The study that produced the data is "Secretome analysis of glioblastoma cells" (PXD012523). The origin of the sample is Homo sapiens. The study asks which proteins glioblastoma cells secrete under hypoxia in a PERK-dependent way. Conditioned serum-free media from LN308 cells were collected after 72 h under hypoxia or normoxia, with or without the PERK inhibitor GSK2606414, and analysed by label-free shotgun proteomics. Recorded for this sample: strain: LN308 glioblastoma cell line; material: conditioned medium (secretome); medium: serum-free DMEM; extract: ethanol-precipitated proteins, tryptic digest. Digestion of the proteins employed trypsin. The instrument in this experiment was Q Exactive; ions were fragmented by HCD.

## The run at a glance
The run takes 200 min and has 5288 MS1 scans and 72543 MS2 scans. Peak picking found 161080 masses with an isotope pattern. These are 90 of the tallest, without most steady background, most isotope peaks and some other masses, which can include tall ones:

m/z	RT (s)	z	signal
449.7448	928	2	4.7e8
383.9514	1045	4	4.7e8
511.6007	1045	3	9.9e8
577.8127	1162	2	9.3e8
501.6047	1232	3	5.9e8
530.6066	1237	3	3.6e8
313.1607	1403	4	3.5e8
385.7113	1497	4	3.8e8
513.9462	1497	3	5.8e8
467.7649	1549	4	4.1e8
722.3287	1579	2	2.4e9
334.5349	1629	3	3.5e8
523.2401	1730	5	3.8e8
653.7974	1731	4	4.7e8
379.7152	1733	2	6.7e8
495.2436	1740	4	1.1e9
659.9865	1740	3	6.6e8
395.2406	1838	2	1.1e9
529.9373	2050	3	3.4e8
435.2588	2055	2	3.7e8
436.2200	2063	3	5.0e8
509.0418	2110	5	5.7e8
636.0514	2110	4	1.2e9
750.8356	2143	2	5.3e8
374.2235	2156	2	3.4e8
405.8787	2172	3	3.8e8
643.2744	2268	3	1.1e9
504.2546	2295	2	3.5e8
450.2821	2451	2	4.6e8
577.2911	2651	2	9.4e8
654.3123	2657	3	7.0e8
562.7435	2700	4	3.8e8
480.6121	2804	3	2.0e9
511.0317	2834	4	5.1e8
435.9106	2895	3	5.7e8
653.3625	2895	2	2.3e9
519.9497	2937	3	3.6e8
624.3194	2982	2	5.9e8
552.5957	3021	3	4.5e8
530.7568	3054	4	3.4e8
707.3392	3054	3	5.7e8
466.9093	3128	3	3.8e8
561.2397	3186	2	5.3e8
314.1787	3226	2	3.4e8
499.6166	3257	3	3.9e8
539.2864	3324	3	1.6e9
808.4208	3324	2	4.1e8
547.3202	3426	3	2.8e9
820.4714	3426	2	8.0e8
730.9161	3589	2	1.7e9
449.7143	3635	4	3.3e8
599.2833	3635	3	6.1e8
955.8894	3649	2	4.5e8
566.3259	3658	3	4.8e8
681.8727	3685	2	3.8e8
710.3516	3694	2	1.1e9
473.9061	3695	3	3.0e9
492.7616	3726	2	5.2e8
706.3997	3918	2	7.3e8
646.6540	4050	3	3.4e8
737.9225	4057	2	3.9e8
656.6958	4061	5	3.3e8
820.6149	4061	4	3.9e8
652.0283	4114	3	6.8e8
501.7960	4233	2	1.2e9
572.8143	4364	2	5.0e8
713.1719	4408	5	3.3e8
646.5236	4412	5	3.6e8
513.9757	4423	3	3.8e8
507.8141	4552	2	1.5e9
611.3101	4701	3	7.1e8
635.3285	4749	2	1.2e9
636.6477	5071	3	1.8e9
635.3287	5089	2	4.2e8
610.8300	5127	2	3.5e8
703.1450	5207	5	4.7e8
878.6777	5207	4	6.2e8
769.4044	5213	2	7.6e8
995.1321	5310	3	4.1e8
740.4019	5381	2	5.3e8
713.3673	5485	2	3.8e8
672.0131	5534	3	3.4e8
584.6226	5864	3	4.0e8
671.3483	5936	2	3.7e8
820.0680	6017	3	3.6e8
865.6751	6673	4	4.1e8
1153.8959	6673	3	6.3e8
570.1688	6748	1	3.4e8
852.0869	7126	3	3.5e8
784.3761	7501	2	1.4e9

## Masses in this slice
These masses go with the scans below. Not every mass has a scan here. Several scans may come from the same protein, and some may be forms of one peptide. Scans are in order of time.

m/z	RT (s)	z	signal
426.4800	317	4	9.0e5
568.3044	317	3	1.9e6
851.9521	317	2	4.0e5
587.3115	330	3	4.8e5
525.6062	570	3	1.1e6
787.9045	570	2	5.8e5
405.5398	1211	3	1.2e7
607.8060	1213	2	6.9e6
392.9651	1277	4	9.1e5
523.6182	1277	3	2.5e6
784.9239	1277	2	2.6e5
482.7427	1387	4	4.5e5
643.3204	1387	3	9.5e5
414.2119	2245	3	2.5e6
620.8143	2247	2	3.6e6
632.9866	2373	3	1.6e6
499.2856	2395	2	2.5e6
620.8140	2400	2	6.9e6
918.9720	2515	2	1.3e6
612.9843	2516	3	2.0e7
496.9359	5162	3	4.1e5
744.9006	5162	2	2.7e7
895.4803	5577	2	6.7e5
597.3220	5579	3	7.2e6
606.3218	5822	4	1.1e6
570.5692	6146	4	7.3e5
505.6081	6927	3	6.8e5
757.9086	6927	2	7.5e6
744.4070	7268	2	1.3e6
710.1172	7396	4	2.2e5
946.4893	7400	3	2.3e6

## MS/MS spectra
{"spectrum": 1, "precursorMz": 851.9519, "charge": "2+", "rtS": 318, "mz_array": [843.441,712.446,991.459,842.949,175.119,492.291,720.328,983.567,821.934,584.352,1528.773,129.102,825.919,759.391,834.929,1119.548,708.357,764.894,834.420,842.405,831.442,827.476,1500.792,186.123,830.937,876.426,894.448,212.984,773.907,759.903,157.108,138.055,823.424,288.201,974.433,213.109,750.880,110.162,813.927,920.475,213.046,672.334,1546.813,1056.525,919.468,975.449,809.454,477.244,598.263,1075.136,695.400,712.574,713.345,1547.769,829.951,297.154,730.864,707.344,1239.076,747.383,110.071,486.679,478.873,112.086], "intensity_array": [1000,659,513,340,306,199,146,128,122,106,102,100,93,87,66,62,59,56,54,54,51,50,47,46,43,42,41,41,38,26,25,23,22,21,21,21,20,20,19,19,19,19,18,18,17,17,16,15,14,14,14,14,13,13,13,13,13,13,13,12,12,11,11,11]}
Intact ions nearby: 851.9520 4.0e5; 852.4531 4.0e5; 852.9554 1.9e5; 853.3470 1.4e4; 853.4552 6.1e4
Match: GKGAYQDRDKPAQIR 99%
Annotated peaks: 175.119 is y1 | 288.201 is y2 | 584.352 is y5 | 712.446 is y6 | 827.476 is y7 | 983.567 is y8 | 492.291 is y8^2 | 759.391 is y13^2 | 186.123 is b2 | 477.244 is b5 | 720.328 is b7 | 876.426 is b8 | 991.459 is b9 | 1119.548 is b10 | 708.357 is b13^2 | 1528.773 is b14 | 764.894 is b14^2 | 157.108 is y1-H2O | 809.454 is y7-H2O | 750.880 is y13-NH3^2 | 297.154 is b4-NH3 | 974.433 is b9-NH3 | 1500.792 is a14 | 842.949 is prec-H2O^2 | 843.441 is prec-NH3^2 | 112.086 is immonium R-NH3

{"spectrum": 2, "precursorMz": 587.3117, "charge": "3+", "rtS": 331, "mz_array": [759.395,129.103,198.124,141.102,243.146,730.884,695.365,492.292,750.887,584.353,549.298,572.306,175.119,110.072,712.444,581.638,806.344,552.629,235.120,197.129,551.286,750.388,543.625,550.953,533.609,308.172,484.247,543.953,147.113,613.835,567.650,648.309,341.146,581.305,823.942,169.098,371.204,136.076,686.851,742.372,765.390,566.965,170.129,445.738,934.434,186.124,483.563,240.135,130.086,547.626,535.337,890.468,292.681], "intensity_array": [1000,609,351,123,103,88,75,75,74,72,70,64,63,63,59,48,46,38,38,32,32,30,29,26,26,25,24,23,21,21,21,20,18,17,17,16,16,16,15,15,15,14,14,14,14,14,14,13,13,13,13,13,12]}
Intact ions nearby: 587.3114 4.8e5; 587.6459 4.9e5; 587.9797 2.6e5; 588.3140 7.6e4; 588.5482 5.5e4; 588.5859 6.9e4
Match: (+57.02)-GKGAYQDRDKPAQIR 35% / GK(+57.02)GAYQDRDKPAQIR 30%
Same sequence; the site is what is uncertain.
Annotated peaks for the first candidate: 175.119 is y1 | 584.353 is y5 | 292.681 is y5^2 | 712.444 is y6 | 492.292 is y8^2 | 613.835 is y10^2 | 695.365 is y11^2 | 730.884 is y12^2 | 759.395 is y13^2 | 549.298 is y14^3 | 243.146 is b2 | 371.204 is b4 | 686.851 is y11-NH3^2 | 750.388 is y13-H2O^2 | 750.887 is y13-NH3^2 | 581.305 is prec-H2O^3 | 581.638 is prec-NH3^3 | 141.102 is internal PA-CO | 169.098 is internal PA | 186.124 is internal KG | 136.076 is immonium Y

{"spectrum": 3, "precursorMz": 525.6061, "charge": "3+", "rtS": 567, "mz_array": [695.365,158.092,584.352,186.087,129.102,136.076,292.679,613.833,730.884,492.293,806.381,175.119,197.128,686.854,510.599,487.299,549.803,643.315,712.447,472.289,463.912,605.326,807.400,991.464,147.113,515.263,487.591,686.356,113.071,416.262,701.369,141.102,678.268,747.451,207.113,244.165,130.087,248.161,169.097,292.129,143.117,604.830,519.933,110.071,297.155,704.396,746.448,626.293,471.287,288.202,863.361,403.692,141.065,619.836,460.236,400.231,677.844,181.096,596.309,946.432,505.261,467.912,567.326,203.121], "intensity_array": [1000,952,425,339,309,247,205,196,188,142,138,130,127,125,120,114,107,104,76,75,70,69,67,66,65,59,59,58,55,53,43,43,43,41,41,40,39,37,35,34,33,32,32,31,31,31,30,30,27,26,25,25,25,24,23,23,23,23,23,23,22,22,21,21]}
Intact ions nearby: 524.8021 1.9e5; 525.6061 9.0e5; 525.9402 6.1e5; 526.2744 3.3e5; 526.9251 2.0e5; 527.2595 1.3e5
Against scan 1, the neutral mass is about 128.09 Da lighter. Shared peaks include that scan's y1, y2, y5, y6 and y8^2. Moved by the same mass: that scan's b9 to 863.361 (b7 here), b10 to 991.464 (b8 here).
Match: (+57.02)-GAYQDRDKPAQIR 85%
Annotated peaks: 175.119 is y1 | 288.202 is y2 | 416.262 is y3 | 487.299 is y4 | 584.352 is y5 | 292.679 is y5^2 | 712.447 is y6 | 492.293 is y8^2 | 549.803 is y9^2 | 613.833 is y10^2 | 695.365 is y11^2 | 463.912 is y11^3 | 730.884 is y12^2 | 487.591 is y12^3 | 186.087 is b2 | 863.361 is b7 | 991.464 is b8 | 567.326 is y5-NH3 | 604.830 is y10-H2O^2 | 605.326 is y10-NH3^2 | 686.356 is y11-H2O^2 | 686.854 is y11-NH3^2 | 158.092 is a2 | 519.933 is prec-NH3^3 | 141.102 is internal PA-CO | 169.097 is internal PA | 292.129 is internal YQ | 297.155 is internal PAQ | 400.231 is internal RDK | 136.076 is immonium Y

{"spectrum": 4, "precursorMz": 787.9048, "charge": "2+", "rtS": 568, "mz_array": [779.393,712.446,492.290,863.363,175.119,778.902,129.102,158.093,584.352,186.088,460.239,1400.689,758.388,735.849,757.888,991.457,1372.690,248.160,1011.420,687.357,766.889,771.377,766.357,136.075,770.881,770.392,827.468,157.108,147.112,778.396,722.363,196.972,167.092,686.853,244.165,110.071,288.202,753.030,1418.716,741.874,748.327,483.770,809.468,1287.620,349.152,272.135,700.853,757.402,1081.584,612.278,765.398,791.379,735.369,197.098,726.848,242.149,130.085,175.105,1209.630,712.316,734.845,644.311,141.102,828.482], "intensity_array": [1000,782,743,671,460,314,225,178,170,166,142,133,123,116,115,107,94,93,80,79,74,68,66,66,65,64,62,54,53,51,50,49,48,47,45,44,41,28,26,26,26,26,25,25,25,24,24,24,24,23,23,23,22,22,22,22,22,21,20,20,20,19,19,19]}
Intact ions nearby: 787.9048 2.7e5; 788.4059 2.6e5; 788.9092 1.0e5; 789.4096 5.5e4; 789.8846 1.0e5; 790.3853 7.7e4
Same neutral mass as scan 3, at another charge and at about the same time. Recurring here: that scan's b2, b7, b8, y1, y2, y5, y6 and y8^2.
Match: (+57.02)-GAYQDRDKPAQIR 70%
Annotated peaks: 175.119 is y1 | 288.202 is y2 | 584.352 is y5 | 712.446 is y6 | 827.468 is y7 | 492.290 is y8^2 | 186.088 is b2 | 349.152 is b3 | 748.327 is b6 | 863.363 is b7 | 991.457 is b8 | 1287.620 is b11 | 644.311 is b11^2 | 1400.689 is b12 | 700.853 is b12^2 | 157.108 is y1-H2O | 809.468 is y7-H2O | 483.770 is y8-NH3^2 | 1081.584 is y9-NH3 | 1209.630 is y10-NH3 | 1372.690 is y11-NH3 | 686.853 is y11-NH3^2 | 722.363 is y12-NH3^2 | 158.093 is a2 | 778.902 is prec-H2O^2 | 779.393 is prec-NH3^2 | 242.149 is internal QI | 272.135 is internal DR | 136.075 is immonium Y

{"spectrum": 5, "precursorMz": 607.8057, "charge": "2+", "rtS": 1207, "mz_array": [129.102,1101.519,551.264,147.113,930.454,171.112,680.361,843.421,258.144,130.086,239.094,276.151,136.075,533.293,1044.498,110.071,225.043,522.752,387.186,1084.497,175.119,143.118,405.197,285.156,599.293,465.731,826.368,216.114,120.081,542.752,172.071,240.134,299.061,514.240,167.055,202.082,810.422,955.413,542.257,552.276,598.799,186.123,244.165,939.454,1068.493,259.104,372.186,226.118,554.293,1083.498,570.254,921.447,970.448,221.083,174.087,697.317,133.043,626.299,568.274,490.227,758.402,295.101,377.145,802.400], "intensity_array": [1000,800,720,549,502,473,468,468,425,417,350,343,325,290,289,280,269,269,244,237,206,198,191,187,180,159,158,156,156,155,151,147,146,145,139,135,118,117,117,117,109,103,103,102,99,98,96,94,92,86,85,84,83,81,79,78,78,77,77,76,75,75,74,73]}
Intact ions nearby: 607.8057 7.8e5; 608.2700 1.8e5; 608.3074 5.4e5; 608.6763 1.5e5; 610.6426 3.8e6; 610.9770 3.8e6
Match: IGNSYFKEEK 99%
Annotated peaks: 147.113 is y1 | 276.151 is y2 | 405.197 is y3 | 533.293 is y4 | 680.361 is y5 | 843.421 is y6 | 930.454 is y7 | 465.731 is y7^2 | 1044.498 is y8 | 522.752 is y8^2 | 1101.519 is y9 | 551.264 is y9^2 | 171.112 is b2 | 285.156 is b3 | 372.186 is b4 | 939.454 is b8 | 1068.493 is b9 | 129.102 is y1-H2O | 130.086 is y1-NH3 | 258.144 is y2-H2O | 387.186 is y3-H2O | 514.240 is y8-NH3^2 | 1083.498 is y9-H2O | 1084.497 is y9-NH3 | 542.257 is y9-H2O^2 | 542.752 is y9-NH3^2 | 921.447 is b8-H2O | 143.118 is a2 | 598.799 is prec-H2O^2 | 599.293 is prec-NH3^2 | 172.071 is internal GN | 174.087 is internal NS-CO | 202.082 is internal NS | 259.104 is internal GNS | 568.274 is internal YFKE | 120.081 is immonium F | 136.075 is immonium Y

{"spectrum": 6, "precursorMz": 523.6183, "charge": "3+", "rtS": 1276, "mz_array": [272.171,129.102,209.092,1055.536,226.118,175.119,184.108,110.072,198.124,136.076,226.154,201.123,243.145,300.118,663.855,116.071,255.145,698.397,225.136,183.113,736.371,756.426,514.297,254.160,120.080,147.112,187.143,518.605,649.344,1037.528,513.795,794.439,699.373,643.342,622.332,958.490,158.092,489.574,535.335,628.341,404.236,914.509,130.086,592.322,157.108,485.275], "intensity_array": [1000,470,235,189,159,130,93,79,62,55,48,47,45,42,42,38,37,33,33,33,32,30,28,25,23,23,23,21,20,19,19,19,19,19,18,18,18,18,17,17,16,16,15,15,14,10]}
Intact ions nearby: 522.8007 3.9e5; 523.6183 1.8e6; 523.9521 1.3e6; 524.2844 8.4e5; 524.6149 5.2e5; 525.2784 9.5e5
Match: NKPSDLGTKLQDPR 99%
Annotated peaks: 175.119 is y1 | 272.171 is y2 | 628.341 is y5 | 914.509 is y8 | 514.297 is y9^2 | 663.855 is y12^2 | 243.145 is b2 | 649.344 is b12^2 | 157.108 is y1-H2O | 158.092 is y1-NH3 | 254.160 is y2-H2O | 255.145 is y2-NH3 | 225.136 is b2-H2O | 226.118 is b2-NH3 | 226.154 is internal KP | 300.118 is internal PSD | 485.275 is internal KLQD

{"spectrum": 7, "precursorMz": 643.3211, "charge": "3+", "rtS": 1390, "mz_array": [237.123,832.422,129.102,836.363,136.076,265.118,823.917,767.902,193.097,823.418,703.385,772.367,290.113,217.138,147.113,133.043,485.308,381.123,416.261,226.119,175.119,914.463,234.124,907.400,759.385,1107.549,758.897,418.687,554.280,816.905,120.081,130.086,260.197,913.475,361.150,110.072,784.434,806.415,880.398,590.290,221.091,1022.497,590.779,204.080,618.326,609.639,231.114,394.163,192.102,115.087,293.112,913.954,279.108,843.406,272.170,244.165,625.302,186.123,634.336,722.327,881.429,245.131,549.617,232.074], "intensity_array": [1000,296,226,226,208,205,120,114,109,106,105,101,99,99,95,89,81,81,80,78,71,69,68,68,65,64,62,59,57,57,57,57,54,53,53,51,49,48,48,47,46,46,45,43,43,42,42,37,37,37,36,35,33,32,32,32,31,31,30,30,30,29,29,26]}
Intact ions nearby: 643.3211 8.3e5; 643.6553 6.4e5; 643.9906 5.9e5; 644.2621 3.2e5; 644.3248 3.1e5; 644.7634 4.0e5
Match: TYEEGLKH(+57.02)EANNPQLK 90%
Annotated peaks: 147.113 is y1 | 260.197 is y2 | 485.308 is y4 | 784.434 is y7 | 913.475 is y8 | 1107.549 is y9 | 554.280 is y9^2 | 618.326 is y10^2 | 703.385 is y12^2 | 767.902 is y13^2 | 832.422 is y14^2 | 913.954 is y15^2 | 609.639 is y15^3 | 265.118 is b2 | 394.163 is b3 | 722.327 is b12^2 | 129.102 is y1-H2O | 130.086 is y1-NH3 | 758.897 is y13-H2O^2 | 759.385 is y13-NH3^2 | 823.418 is y14-H2O^2 | 823.917 is y14-NH3^2 | 237.123 is a2 | 226.119 is internal PQ | 293.112 is internal YE | 110.072 is immonium H | 136.076 is immonium Y | 914.463 is y15^2 13C

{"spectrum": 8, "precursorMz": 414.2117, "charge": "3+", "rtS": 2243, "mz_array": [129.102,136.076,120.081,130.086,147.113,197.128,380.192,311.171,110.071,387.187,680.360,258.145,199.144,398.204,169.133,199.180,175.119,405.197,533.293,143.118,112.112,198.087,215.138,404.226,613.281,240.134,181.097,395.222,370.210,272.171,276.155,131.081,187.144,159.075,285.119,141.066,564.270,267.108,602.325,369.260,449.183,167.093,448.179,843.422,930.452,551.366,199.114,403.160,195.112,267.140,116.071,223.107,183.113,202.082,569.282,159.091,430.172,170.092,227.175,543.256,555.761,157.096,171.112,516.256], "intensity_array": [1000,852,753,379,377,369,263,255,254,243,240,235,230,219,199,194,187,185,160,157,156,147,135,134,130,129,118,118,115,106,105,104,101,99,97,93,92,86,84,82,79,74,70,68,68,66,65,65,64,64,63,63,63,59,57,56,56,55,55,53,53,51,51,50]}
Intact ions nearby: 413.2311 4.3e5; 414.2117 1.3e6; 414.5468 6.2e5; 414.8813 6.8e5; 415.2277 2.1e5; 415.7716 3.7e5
Compared with scan 5, this peptide measures about 26.02 Da heavier. Shared peaks include scan 5's y1, y2, y3, y4, y5, y6 and y7. Moved by the same mass: that scan's b2 to 197.128, b3 to 311.171, b4 to 398.204.
Match: (+26.02)-IGNSYFKEEK 85%
Annotated peaks: 147.113 is y1 | 276.155 is y2 | 405.197 is y3 | 533.293 is y4 | 680.360 is y5 | 843.422 is y6 | 930.452 is y7 | 197.128 is b2 | 311.171 is b3 | 398.204 is b4 | 129.102 is y1-H2O | 130.086 is y1-NH3 | 258.145 is y2-H2O | 387.187 is y3-H2O | 380.192 is b4-H2O | 543.256 is b5-H2O | 112.112 is a1 | 169.133 is a2 | 370.210 is a4 | 202.082 is internal NS | 120.081 is immonium F | 136.076 is immonium Y

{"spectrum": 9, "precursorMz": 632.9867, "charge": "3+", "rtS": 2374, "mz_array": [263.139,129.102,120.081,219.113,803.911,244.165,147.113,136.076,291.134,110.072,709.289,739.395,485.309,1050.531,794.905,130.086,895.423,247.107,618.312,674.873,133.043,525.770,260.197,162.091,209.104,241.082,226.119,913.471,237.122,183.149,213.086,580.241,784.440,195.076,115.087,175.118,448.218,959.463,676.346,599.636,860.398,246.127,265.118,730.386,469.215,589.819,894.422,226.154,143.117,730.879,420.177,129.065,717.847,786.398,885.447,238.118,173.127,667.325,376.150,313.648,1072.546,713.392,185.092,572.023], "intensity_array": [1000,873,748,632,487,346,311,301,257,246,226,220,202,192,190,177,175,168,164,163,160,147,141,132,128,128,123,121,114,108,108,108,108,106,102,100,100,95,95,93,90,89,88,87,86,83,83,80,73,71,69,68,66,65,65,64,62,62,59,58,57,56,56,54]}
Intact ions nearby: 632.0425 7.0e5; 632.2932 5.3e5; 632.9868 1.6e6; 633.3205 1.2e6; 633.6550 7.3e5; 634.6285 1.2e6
Compared with scan 7, the neutral mass is about 31.00 Da lighter. The peaks in common include that scan's y1, y2, y4, y7 and y8.
Match: (+26.02)-TYEEGLKHEANNPQLK 75%
Annotated peaks: 147.113 is y1 | 260.197 is y2 | 485.309 is y4 | 713.392 is y6 | 784.440 is y7 | 913.471 is y8 | 1050.531 is y9 | 525.770 is y9^2 | 589.819 is y10^2 | 674.873 is y12^2 | 739.395 is y13^2 | 803.911 is y14^2 | 885.447 is y15^2 | 291.134 is b2 | 420.177 is b3 | 129.102 is y1-H2O | 130.086 is y1-NH3 | 730.386 is y13-H2O^2 | 730.879 is y13-NH3^2 | 794.905 is y14-H2O^2 | 263.139 is a2 | 226.119 is internal PQ | 110.072 is immonium H | 136.076 is immonium Y

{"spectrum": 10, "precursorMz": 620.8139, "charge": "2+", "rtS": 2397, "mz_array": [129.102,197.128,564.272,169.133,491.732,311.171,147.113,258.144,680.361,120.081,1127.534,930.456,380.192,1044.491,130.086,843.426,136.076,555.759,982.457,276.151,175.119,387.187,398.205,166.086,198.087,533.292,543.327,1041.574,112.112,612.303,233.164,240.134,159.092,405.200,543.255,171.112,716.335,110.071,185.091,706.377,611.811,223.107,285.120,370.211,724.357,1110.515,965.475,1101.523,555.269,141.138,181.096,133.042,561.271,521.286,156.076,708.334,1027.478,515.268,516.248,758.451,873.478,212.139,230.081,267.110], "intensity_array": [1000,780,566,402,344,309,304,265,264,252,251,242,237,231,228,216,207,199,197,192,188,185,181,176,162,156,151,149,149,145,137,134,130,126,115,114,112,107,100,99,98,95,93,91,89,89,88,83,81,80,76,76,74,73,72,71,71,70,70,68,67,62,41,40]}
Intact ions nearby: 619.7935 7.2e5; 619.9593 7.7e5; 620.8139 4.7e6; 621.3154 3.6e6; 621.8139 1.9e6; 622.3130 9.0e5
Match: (+26.02)-IGNSYFKEEK 45%
Annotated peaks: 147.113 is y1 | 276.151 is y2 | 405.200 is y3 | 533.292 is y4 | 680.361 is y5 | 843.426 is y6 | 930.456 is y7 | 1044.491 is y8 | 1101.523 is y9 | 197.128 is b2 | 311.171 is b3 | 398.205 is b4 | 561.271 is b5 | 708.334 is b6 | 965.475 is b8 | 129.102 is y1-H2O | 130.086 is y1-NH3 | 258.144 is y2-H2O | 387.187 is y3-H2O | 1027.478 is y8-NH3 | 380.192 is b4-H2O | 543.255 is b5-H2O | 112.112 is a1 | 169.133 is a2 | 370.211 is a4 | 611.811 is prec-H2O^2 | 612.303 is prec-NH3^2 | 120.081 is immonium F | 136.076 is immonium Y

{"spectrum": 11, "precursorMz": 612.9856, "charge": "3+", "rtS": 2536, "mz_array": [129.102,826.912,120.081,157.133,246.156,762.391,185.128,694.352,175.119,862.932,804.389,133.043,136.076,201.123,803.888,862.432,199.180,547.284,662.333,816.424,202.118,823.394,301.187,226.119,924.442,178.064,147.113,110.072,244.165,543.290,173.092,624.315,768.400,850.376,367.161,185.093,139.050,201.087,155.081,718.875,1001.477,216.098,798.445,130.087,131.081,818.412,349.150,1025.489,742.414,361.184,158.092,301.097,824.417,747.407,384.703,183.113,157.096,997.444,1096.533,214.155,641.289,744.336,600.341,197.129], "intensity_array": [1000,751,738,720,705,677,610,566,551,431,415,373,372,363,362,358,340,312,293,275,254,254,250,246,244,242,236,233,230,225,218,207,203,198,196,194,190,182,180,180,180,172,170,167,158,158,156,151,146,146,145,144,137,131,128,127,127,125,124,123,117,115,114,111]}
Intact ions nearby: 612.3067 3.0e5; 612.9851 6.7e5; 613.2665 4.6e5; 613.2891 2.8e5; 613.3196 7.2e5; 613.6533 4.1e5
Match: LAESLARPC(+57.02)APGAPAEAR 99%
Annotated peaks: 175.119 is y1 | 246.156 is y2 | 543.290 is y5 | 768.400 is y8 | 384.703 is y8^2 | 662.333 is y13^2 | 718.875 is y14^2 | 762.391 is y15^2 | 826.912 is y16^2 | 862.432 is y17^2 | 185.128 is b2 | 158.092 is y1-NH3 | 157.133 is a2 | 226.119 is internal APG | 133.043 is immonium C(cam) | 862.932 is y17^2 13C

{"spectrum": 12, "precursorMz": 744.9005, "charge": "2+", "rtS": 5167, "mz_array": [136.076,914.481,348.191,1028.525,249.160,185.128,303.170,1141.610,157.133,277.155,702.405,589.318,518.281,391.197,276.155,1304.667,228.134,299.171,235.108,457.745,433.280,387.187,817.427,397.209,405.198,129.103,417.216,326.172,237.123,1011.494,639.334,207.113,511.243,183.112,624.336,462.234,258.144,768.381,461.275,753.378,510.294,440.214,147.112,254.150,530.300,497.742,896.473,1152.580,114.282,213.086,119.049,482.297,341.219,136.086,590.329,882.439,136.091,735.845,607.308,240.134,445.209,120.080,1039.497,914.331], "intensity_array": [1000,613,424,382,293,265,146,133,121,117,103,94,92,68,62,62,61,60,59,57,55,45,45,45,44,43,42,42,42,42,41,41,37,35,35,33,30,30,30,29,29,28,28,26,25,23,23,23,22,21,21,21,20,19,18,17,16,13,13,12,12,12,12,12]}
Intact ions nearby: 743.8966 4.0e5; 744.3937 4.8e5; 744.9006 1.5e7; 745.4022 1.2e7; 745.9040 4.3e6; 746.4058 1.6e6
Match: LAYINPDLALEEK 99%
Annotated peaks: 147.112 is y1 | 276.155 is y2 | 405.198 is y3 | 518.281 is y4 | 589.318 is y5 | 702.405 is y6 | 817.427 is y7 | 914.481 is y8 | 457.745 is y8^2 | 1028.525 is y9 | 1141.610 is y10 | 1304.667 is y11 | 185.128 is b2 | 348.191 is b3 | 461.275 is b4 | 129.103 is y1-H2O | 258.144 is y2-H2O | 387.187 is y3-H2O | 896.473 is y8-H2O | 1011.494 is y9-NH3 | 157.133 is a2 | 433.280 is a4 | 207.113 is internal AY-CO | 213.086 is internal PD | 228.134 is internal IN | 235.108 is internal AY | 249.160 is internal YI-CO | 277.155 is internal YI | 326.172 is internal PDL | 391.197 is internal YIN | 397.209 is internal PDLA | 440.214 is internal INPD | 462.234 is internal AYIN | 510.294 is internal PDLAL | 639.334 is internal PDLALE | 136.076 is immonium Y

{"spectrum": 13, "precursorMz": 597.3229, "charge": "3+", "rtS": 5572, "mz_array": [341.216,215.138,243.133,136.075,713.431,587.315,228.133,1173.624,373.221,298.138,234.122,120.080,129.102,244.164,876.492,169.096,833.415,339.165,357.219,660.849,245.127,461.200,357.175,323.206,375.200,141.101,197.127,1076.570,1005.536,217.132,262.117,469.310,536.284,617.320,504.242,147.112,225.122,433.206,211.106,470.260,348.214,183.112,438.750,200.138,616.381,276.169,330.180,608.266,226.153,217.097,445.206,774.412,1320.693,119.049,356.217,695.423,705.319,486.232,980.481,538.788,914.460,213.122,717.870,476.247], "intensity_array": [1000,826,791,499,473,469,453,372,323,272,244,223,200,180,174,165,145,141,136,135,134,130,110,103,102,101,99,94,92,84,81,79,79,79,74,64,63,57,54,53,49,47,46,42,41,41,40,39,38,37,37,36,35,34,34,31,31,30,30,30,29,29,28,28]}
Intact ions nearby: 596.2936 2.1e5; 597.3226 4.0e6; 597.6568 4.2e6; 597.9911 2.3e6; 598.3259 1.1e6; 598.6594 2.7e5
Match: IEINFPAEYPFKPPK 99%
Annotated peaks: 147.112 is y1 | 244.164 is y2 | 341.216 is y3 | 469.310 is y4 | 616.381 is y5 | 713.431 is y6 | 357.219 is y6^2 | 876.492 is y7 | 438.750 is y7^2 | 1005.536 is y8 | 1076.570 is y9 | 538.788 is y9^2 | 1173.624 is y10 | 587.315 is y10^2 | 1320.693 is y11 | 660.849 is y11^2 | 717.870 is y12^2 | 774.412 is y13^2 | 243.133 is b2 | 356.217 is b3 | 470.260 is b4 | 617.320 is b5 | 914.460 is b8 | 129.102 is y1-H2O | 226.153 is y2-H2O | 323.206 is y3-H2O | 225.122 is b2-H2O | 215.138 is a2 | 141.101 is internal PA-CO | 169.096 is internal PA | 200.138 is internal IN-CO | 217.132 is internal FP-CO | 228.133 is internal IN | 234.122 is internal NF-CO | 245.127 is internal FP | 262.117 is internal NF | 276.169 is internal FK | 298.138 is internal PAE | 339.165 is internal EIN-H2O | 357.175 is internal EIN | 373.221 is internal PFK | 375.200 is internal INF | 445.206 is internal FPAE | 461.200 is internal PAEY | 504.242 is internal EINF | 536.284 is internal YPFK | 705.319 is internal PAEYPF | 120.080 is immonium F | 136.075 is immonium Y

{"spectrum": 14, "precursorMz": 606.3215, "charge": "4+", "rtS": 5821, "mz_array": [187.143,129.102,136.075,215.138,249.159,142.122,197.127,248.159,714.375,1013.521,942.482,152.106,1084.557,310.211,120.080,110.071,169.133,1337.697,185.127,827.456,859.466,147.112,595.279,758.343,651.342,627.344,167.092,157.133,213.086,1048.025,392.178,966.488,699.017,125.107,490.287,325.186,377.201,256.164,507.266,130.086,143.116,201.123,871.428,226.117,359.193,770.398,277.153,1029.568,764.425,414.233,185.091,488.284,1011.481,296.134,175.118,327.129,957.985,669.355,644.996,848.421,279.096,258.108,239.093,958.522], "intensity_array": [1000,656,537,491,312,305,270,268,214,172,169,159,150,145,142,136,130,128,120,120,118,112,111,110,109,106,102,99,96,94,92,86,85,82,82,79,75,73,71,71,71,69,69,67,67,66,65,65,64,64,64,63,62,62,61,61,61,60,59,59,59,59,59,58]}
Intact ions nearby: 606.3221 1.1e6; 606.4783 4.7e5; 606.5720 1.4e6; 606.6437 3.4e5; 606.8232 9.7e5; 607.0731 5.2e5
Match: LTLYDIAH(+57.02)TPGVAADLSHIETK 65%
Annotated peaks: 147.112 is y1 | 248.159 is y2 | 377.201 is y3 | 490.287 is y4 | 627.344 is y5 | 714.375 is y6 | 827.456 is y7 | 414.233 is y7^2 | 942.482 is y8 | 1013.521 is y9 | 507.266 is y9^2 | 1084.557 is y10 | 1337.697 is y13 | 669.355 is y13^2 | 966.488 is y18^2 | 1048.025 is y19^2 | 699.017 is y19^3 | 770.398 is y21^3 | 215.138 is b2 | 644.996 is b18^3 | 129.102 is y1-H2O | 130.086 is y1-NH3 | 359.193 is y3-H2O | 197.127 is b2-H2O | 310.211 is b3-H2O | 957.985 is b18-H2O^2 | 187.143 is a2 | 157.133 is internal IA-CO | 185.127 is internal IA | 201.123 is internal LS | 249.159 is internal LY-CO | 258.108 is internal AAD | 277.153 is internal LY | 279.096 is internal YD | 296.134 is internal H(+57.02)T | 325.186 is internal PGVA | 392.178 is internal LYD | 110.071 is immonium H | 136.075 is immonium Y

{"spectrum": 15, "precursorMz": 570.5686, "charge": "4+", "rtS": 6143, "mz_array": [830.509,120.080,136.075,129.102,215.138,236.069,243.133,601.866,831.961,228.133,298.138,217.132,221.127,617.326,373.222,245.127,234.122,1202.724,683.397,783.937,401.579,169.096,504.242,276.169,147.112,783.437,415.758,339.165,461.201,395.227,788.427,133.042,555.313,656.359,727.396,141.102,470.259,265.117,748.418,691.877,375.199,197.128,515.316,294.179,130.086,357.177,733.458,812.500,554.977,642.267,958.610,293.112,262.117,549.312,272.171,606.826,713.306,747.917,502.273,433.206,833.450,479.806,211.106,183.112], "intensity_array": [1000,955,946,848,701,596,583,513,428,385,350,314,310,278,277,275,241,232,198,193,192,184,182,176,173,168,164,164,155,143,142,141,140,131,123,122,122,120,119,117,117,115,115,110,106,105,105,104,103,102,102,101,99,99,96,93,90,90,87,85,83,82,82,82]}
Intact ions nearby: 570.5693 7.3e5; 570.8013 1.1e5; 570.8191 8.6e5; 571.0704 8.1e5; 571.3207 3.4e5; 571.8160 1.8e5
Compared with scan 13, this peptide measures about 489.30 Da heavier. Shared peaks include scan 13's b2, b4, b5 and y1. Shifted by that mass, divided by the ion's charge: scan 13's y2 to 733.458 (y6 here), y3 to 830.509 (y7 here), y4 to 958.610 (y8 here), y6 to 1202.724 (y10 here), y6^2 to 601.866 (y10^2 here).
Match: IEINFPAEYPFKPPKITFK 99%
Annotated peaks: 147.112 is y1 | 294.179 is y2 | 395.227 is y3 | 733.458 is y6 | 830.509 is y7 | 415.758 is y7^2 | 958.610 is y8 | 479.806 is y8^2 | 1202.724 is y10 | 601.866 is y10^2 | 401.579 is y10^3 | 683.397 is y11^2 | 747.917 is y12^2 | 783.437 is y13^2 | 831.961 is y14^2 | 554.977 is y14^3 | 243.133 is b2 | 470.259 is b4 | 617.326 is b5 | 129.102 is y1-H2O | 130.086 is y1-NH3 | 276.169 is y2-H2O | 812.500 is y7-H2O | 215.138 is a2 | 141.102 is internal PA-CO | 169.096 is internal PA | 217.132 is internal FP-CO | 228.133 is internal IN | 234.122 is internal NF-CO | 245.127 is internal FP | 262.117 is internal NF | 265.117 is internal EY-CO | 293.112 is internal EY | 298.138 is internal PAE | 339.165 is internal EIN-H2O | 357.177 is internal EIN | 373.222 is internal PFK | 375.199 is internal INF | 461.201 is internal PAEY | 504.242 is internal EINF | 120.080 is immonium F | 136.075 is immonium Y | 555.313 is y14^3 13C | 748.418 is y12^2 13C | 783.937 is y13^2 13C

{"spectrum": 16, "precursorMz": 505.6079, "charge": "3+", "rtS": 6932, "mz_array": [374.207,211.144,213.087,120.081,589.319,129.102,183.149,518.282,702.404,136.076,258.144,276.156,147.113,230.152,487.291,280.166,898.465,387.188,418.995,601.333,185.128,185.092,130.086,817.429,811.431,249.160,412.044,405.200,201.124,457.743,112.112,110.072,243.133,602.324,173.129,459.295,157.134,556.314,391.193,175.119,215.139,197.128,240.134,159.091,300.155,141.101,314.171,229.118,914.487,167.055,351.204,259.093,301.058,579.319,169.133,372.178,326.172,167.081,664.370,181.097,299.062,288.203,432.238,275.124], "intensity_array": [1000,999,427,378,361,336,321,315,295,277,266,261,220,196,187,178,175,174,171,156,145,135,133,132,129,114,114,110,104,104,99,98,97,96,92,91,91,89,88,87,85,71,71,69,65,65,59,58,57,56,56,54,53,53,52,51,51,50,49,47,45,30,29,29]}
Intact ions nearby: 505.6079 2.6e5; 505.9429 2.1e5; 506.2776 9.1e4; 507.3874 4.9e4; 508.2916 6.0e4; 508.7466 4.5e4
Relative to scan 12, the neutral mass is about 26.02 Da heavier. Shared peaks include that scan's y2, y3, y4, y5, y6, y7, y8 and y8^2. Shifted by that mass: scan 12's b2 to 211.144, b3 to 374.207, b4 to 487.291.
Match: (+26.02)-LAYINPDLALEEK 90%
Annotated peaks: 147.113 is y1 | 276.156 is y2 | 405.200 is y3 | 518.282 is y4 | 589.319 is y5 | 702.404 is y6 | 817.429 is y7 | 914.487 is y8 | 457.743 is y8^2 | 211.144 is b2 | 374.207 is b3 | 487.291 is b4 | 601.333 is b5 | 129.102 is y1-H2O | 130.086 is y1-NH3 | 258.144 is y2-H2O | 387.188 is y3-H2O | 112.112 is a1 | 183.149 is a2 | 459.295 is a4 | 157.134 is internal LA-CO | 185.092 is internal PD-CO | 185.128 is internal LA | 201.124 is internal DL-CO | 213.087 is internal PD | 215.139 is internal LE-CO | 229.118 is internal DL | 243.133 is internal LE | 259.093 is internal EE | 300.155 is internal DLA | 314.171 is internal ALE | 326.172 is internal PDL | 372.178 is internal LEE | 136.076 is immonium Y

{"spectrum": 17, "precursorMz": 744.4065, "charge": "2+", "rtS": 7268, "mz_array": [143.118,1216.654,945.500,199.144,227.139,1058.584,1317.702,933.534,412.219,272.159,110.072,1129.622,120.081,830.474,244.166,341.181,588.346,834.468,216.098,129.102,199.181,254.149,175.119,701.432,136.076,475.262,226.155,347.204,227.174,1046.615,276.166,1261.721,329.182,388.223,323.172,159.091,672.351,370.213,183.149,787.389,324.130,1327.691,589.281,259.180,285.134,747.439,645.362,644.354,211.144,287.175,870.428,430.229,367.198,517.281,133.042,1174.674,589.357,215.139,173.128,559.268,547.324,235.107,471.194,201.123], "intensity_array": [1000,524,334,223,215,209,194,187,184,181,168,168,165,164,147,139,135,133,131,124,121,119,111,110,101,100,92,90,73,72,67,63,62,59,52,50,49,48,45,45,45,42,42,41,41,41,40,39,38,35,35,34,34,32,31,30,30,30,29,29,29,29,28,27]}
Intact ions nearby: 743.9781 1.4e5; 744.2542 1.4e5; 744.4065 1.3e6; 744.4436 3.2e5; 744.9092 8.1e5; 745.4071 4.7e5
Match: (+57.02)-LTSALDELLQATR 85%
Annotated peaks: 175.119 is y1 | 276.166 is y2 | 347.204 is y3 | 475.262 is y4 | 588.346 is y5 | 701.432 is y6 | 830.474 is y7 | 945.500 is y8 | 1058.584 is y9 | 1129.622 is y10 | 1216.654 is y11 | 1317.702 is y12 | 272.159 is b2 | 430.229 is b4 | 787.389 is b7 | 254.149 is b2-H2O | 341.181 is b3-H2O | 412.219 is b4-H2O | 143.118 is a1 | 244.166 is a2 | 199.181 is internal LL-CO | 227.174 is internal LL

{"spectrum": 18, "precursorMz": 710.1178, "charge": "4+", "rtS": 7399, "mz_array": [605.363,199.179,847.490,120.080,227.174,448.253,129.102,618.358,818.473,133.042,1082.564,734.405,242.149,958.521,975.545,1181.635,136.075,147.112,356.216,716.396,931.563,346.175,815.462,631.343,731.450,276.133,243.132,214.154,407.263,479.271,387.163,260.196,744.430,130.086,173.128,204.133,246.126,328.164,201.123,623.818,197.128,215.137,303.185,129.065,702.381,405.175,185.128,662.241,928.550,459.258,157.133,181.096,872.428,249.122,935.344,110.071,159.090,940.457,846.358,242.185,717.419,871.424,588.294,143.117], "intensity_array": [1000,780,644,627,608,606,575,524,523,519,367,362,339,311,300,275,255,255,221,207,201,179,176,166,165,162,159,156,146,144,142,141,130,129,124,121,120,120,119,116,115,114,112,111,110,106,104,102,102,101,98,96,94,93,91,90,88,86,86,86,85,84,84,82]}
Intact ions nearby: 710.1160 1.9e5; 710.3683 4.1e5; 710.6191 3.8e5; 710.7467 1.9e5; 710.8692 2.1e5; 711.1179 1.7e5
Match: LLEFQLALKDC(+57.02)EEC(+57.02)IQLEPTFIK 99%
Annotated peaks: 147.112 is y1 | 260.196 is y2 | 407.263 is y3 | 204.133 is y3^2 | 605.363 is y5 | 303.185 is y5^2 | 734.405 is y6 | 847.490 is y7 | 975.545 is y8 | 227.174 is b2 | 356.216 is b3 | 631.343 is b5 | 744.430 is b6 | 815.462 is b7 | 928.550 is b8 | 129.102 is y1-H2O | 130.086 is y1-NH3 | 242.185 is y2-H2O | 716.396 is y6-H2O | 958.521 is y8-NH3 | 479.271 is y8-H2O^2 | 199.179 is a2 | 157.133 is internal LA-CO | 185.128 is internal LA | 214.154 is internal QL-CO | 215.137 is internal LE-CO | 242.149 is internal QL | 243.132 is internal LE | 249.122 is internal TF | 276.133 is internal FQ | 328.164 is internal PTF-H2O | 346.175 is internal PTF | 387.163 is internal EFQ-H2O | 405.175 is internal EFQ | 459.258 is internal PTFI | 120.080 is immonium F | 133.042 is immonium C(cam)

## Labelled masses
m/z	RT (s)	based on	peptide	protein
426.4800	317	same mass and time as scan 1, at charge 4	GKGAYQDRDKPAQIR	CCT4
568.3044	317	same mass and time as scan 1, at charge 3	GKGAYQDRDKPAQIR	CCT4
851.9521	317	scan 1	GKGAYQDRDKPAQIR	CCT4
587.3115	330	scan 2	(+57.02)-GKGAYQDRDKPAQIR (only a guess)	CCT4, if the peptide is right
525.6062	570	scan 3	(+57.02)-GAYQDRDKPAQIR	CCT4
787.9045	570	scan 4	(+57.02)-GAYQDRDKPAQIR (uncertain)	CCT4, if the peptide is right
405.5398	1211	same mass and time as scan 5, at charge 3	IGNSYFKEEK	STIP1
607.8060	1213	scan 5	IGNSYFKEEK	STIP1
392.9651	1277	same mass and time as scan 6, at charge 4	NKPSDLGTKLQDPR	STIP1
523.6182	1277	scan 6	NKPSDLGTKLQDPR	STIP1
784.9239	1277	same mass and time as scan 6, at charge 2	NKPSDLGTKLQDPR	STIP1
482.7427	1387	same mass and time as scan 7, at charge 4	TYEEGLKH(+57.02)EANNPQLK	STIP1
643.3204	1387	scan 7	TYEEGLKH(+57.02)EANNPQLK	STIP1
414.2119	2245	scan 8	(+26.02)-IGNSYFKEEK	STIP1
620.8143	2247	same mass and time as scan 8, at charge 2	(+26.02)-IGNSYFKEEK	STIP1
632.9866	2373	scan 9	(+26.02)-TYEEGLKHEANNPQLK (uncertain)	STIP1, if the peptide is right
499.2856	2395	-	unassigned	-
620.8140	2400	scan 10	(+26.02)-IGNSYFKEEK (only a guess)	STIP1, if the peptide is right
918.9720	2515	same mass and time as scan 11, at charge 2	LAESLARPC(+57.02)APGAPAEAR	PTX3
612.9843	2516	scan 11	LAESLARPC(+57.02)APGAPAEAR	PTX3
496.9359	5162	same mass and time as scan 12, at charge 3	LAYINPDLALEEK	STIP1
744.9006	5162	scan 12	LAYINPDLALEEK	STIP1
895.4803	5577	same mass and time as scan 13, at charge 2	IEINFPAEYPFKPPK	UBE2L3
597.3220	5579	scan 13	IEINFPAEYPFKPPK	UBE2L3
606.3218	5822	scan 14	LTLYDIAH(+57.02)TPGVAADLSHIETK (uncertain)	MDH2, if the peptide is right
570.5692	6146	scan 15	IEINFPAEYPFKPPKITFK	UBE2L3
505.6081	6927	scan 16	(+26.02)-LAYINPDLALEEK	STIP1
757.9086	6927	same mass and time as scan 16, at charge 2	(+26.02)-LAYINPDLALEEK	STIP1
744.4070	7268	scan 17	(+57.02)-LTSALDELLQATR	PTX3
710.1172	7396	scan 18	LLEFQLALKDC(+57.02)EEC(+57.02)IQLEPTFIK	STIP1
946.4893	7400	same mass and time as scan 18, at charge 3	LLEFQLALKDC(+57.02)EEC(+57.02)IQLEPTFIK	STIP1

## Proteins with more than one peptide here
- Scans 1 and 3: 2 peptides of T-complex protein 1 subunit delta (CCT4, P50991). These scans cover residues 20-34 of its 539 residues. Scans 2 and 4 may belong here too.
- Scans 5, 6, 7, 8, 12, 16 and 18: 5 peptides of Stress-induced-phosphoprotein 1 (STIP1, P31948). These scans cover residues 94-109, 161-174, 306-315, 352-364 and 407-429 of its 543 residues. Scans 9 and 10 may belong here too.
- Scans 11 and 17: 2 peptides of Pentraxin-related protein PTX3 (PTX3, P26022). These scans cover residues 95-125 of its 381 residues.
- Scans 13 and 15: 2 peptides of Ubiquitin-conjugating enzyme E2 L3 (UBE2L3, P68036). These scans cover residues 53-71 of its 154 residues.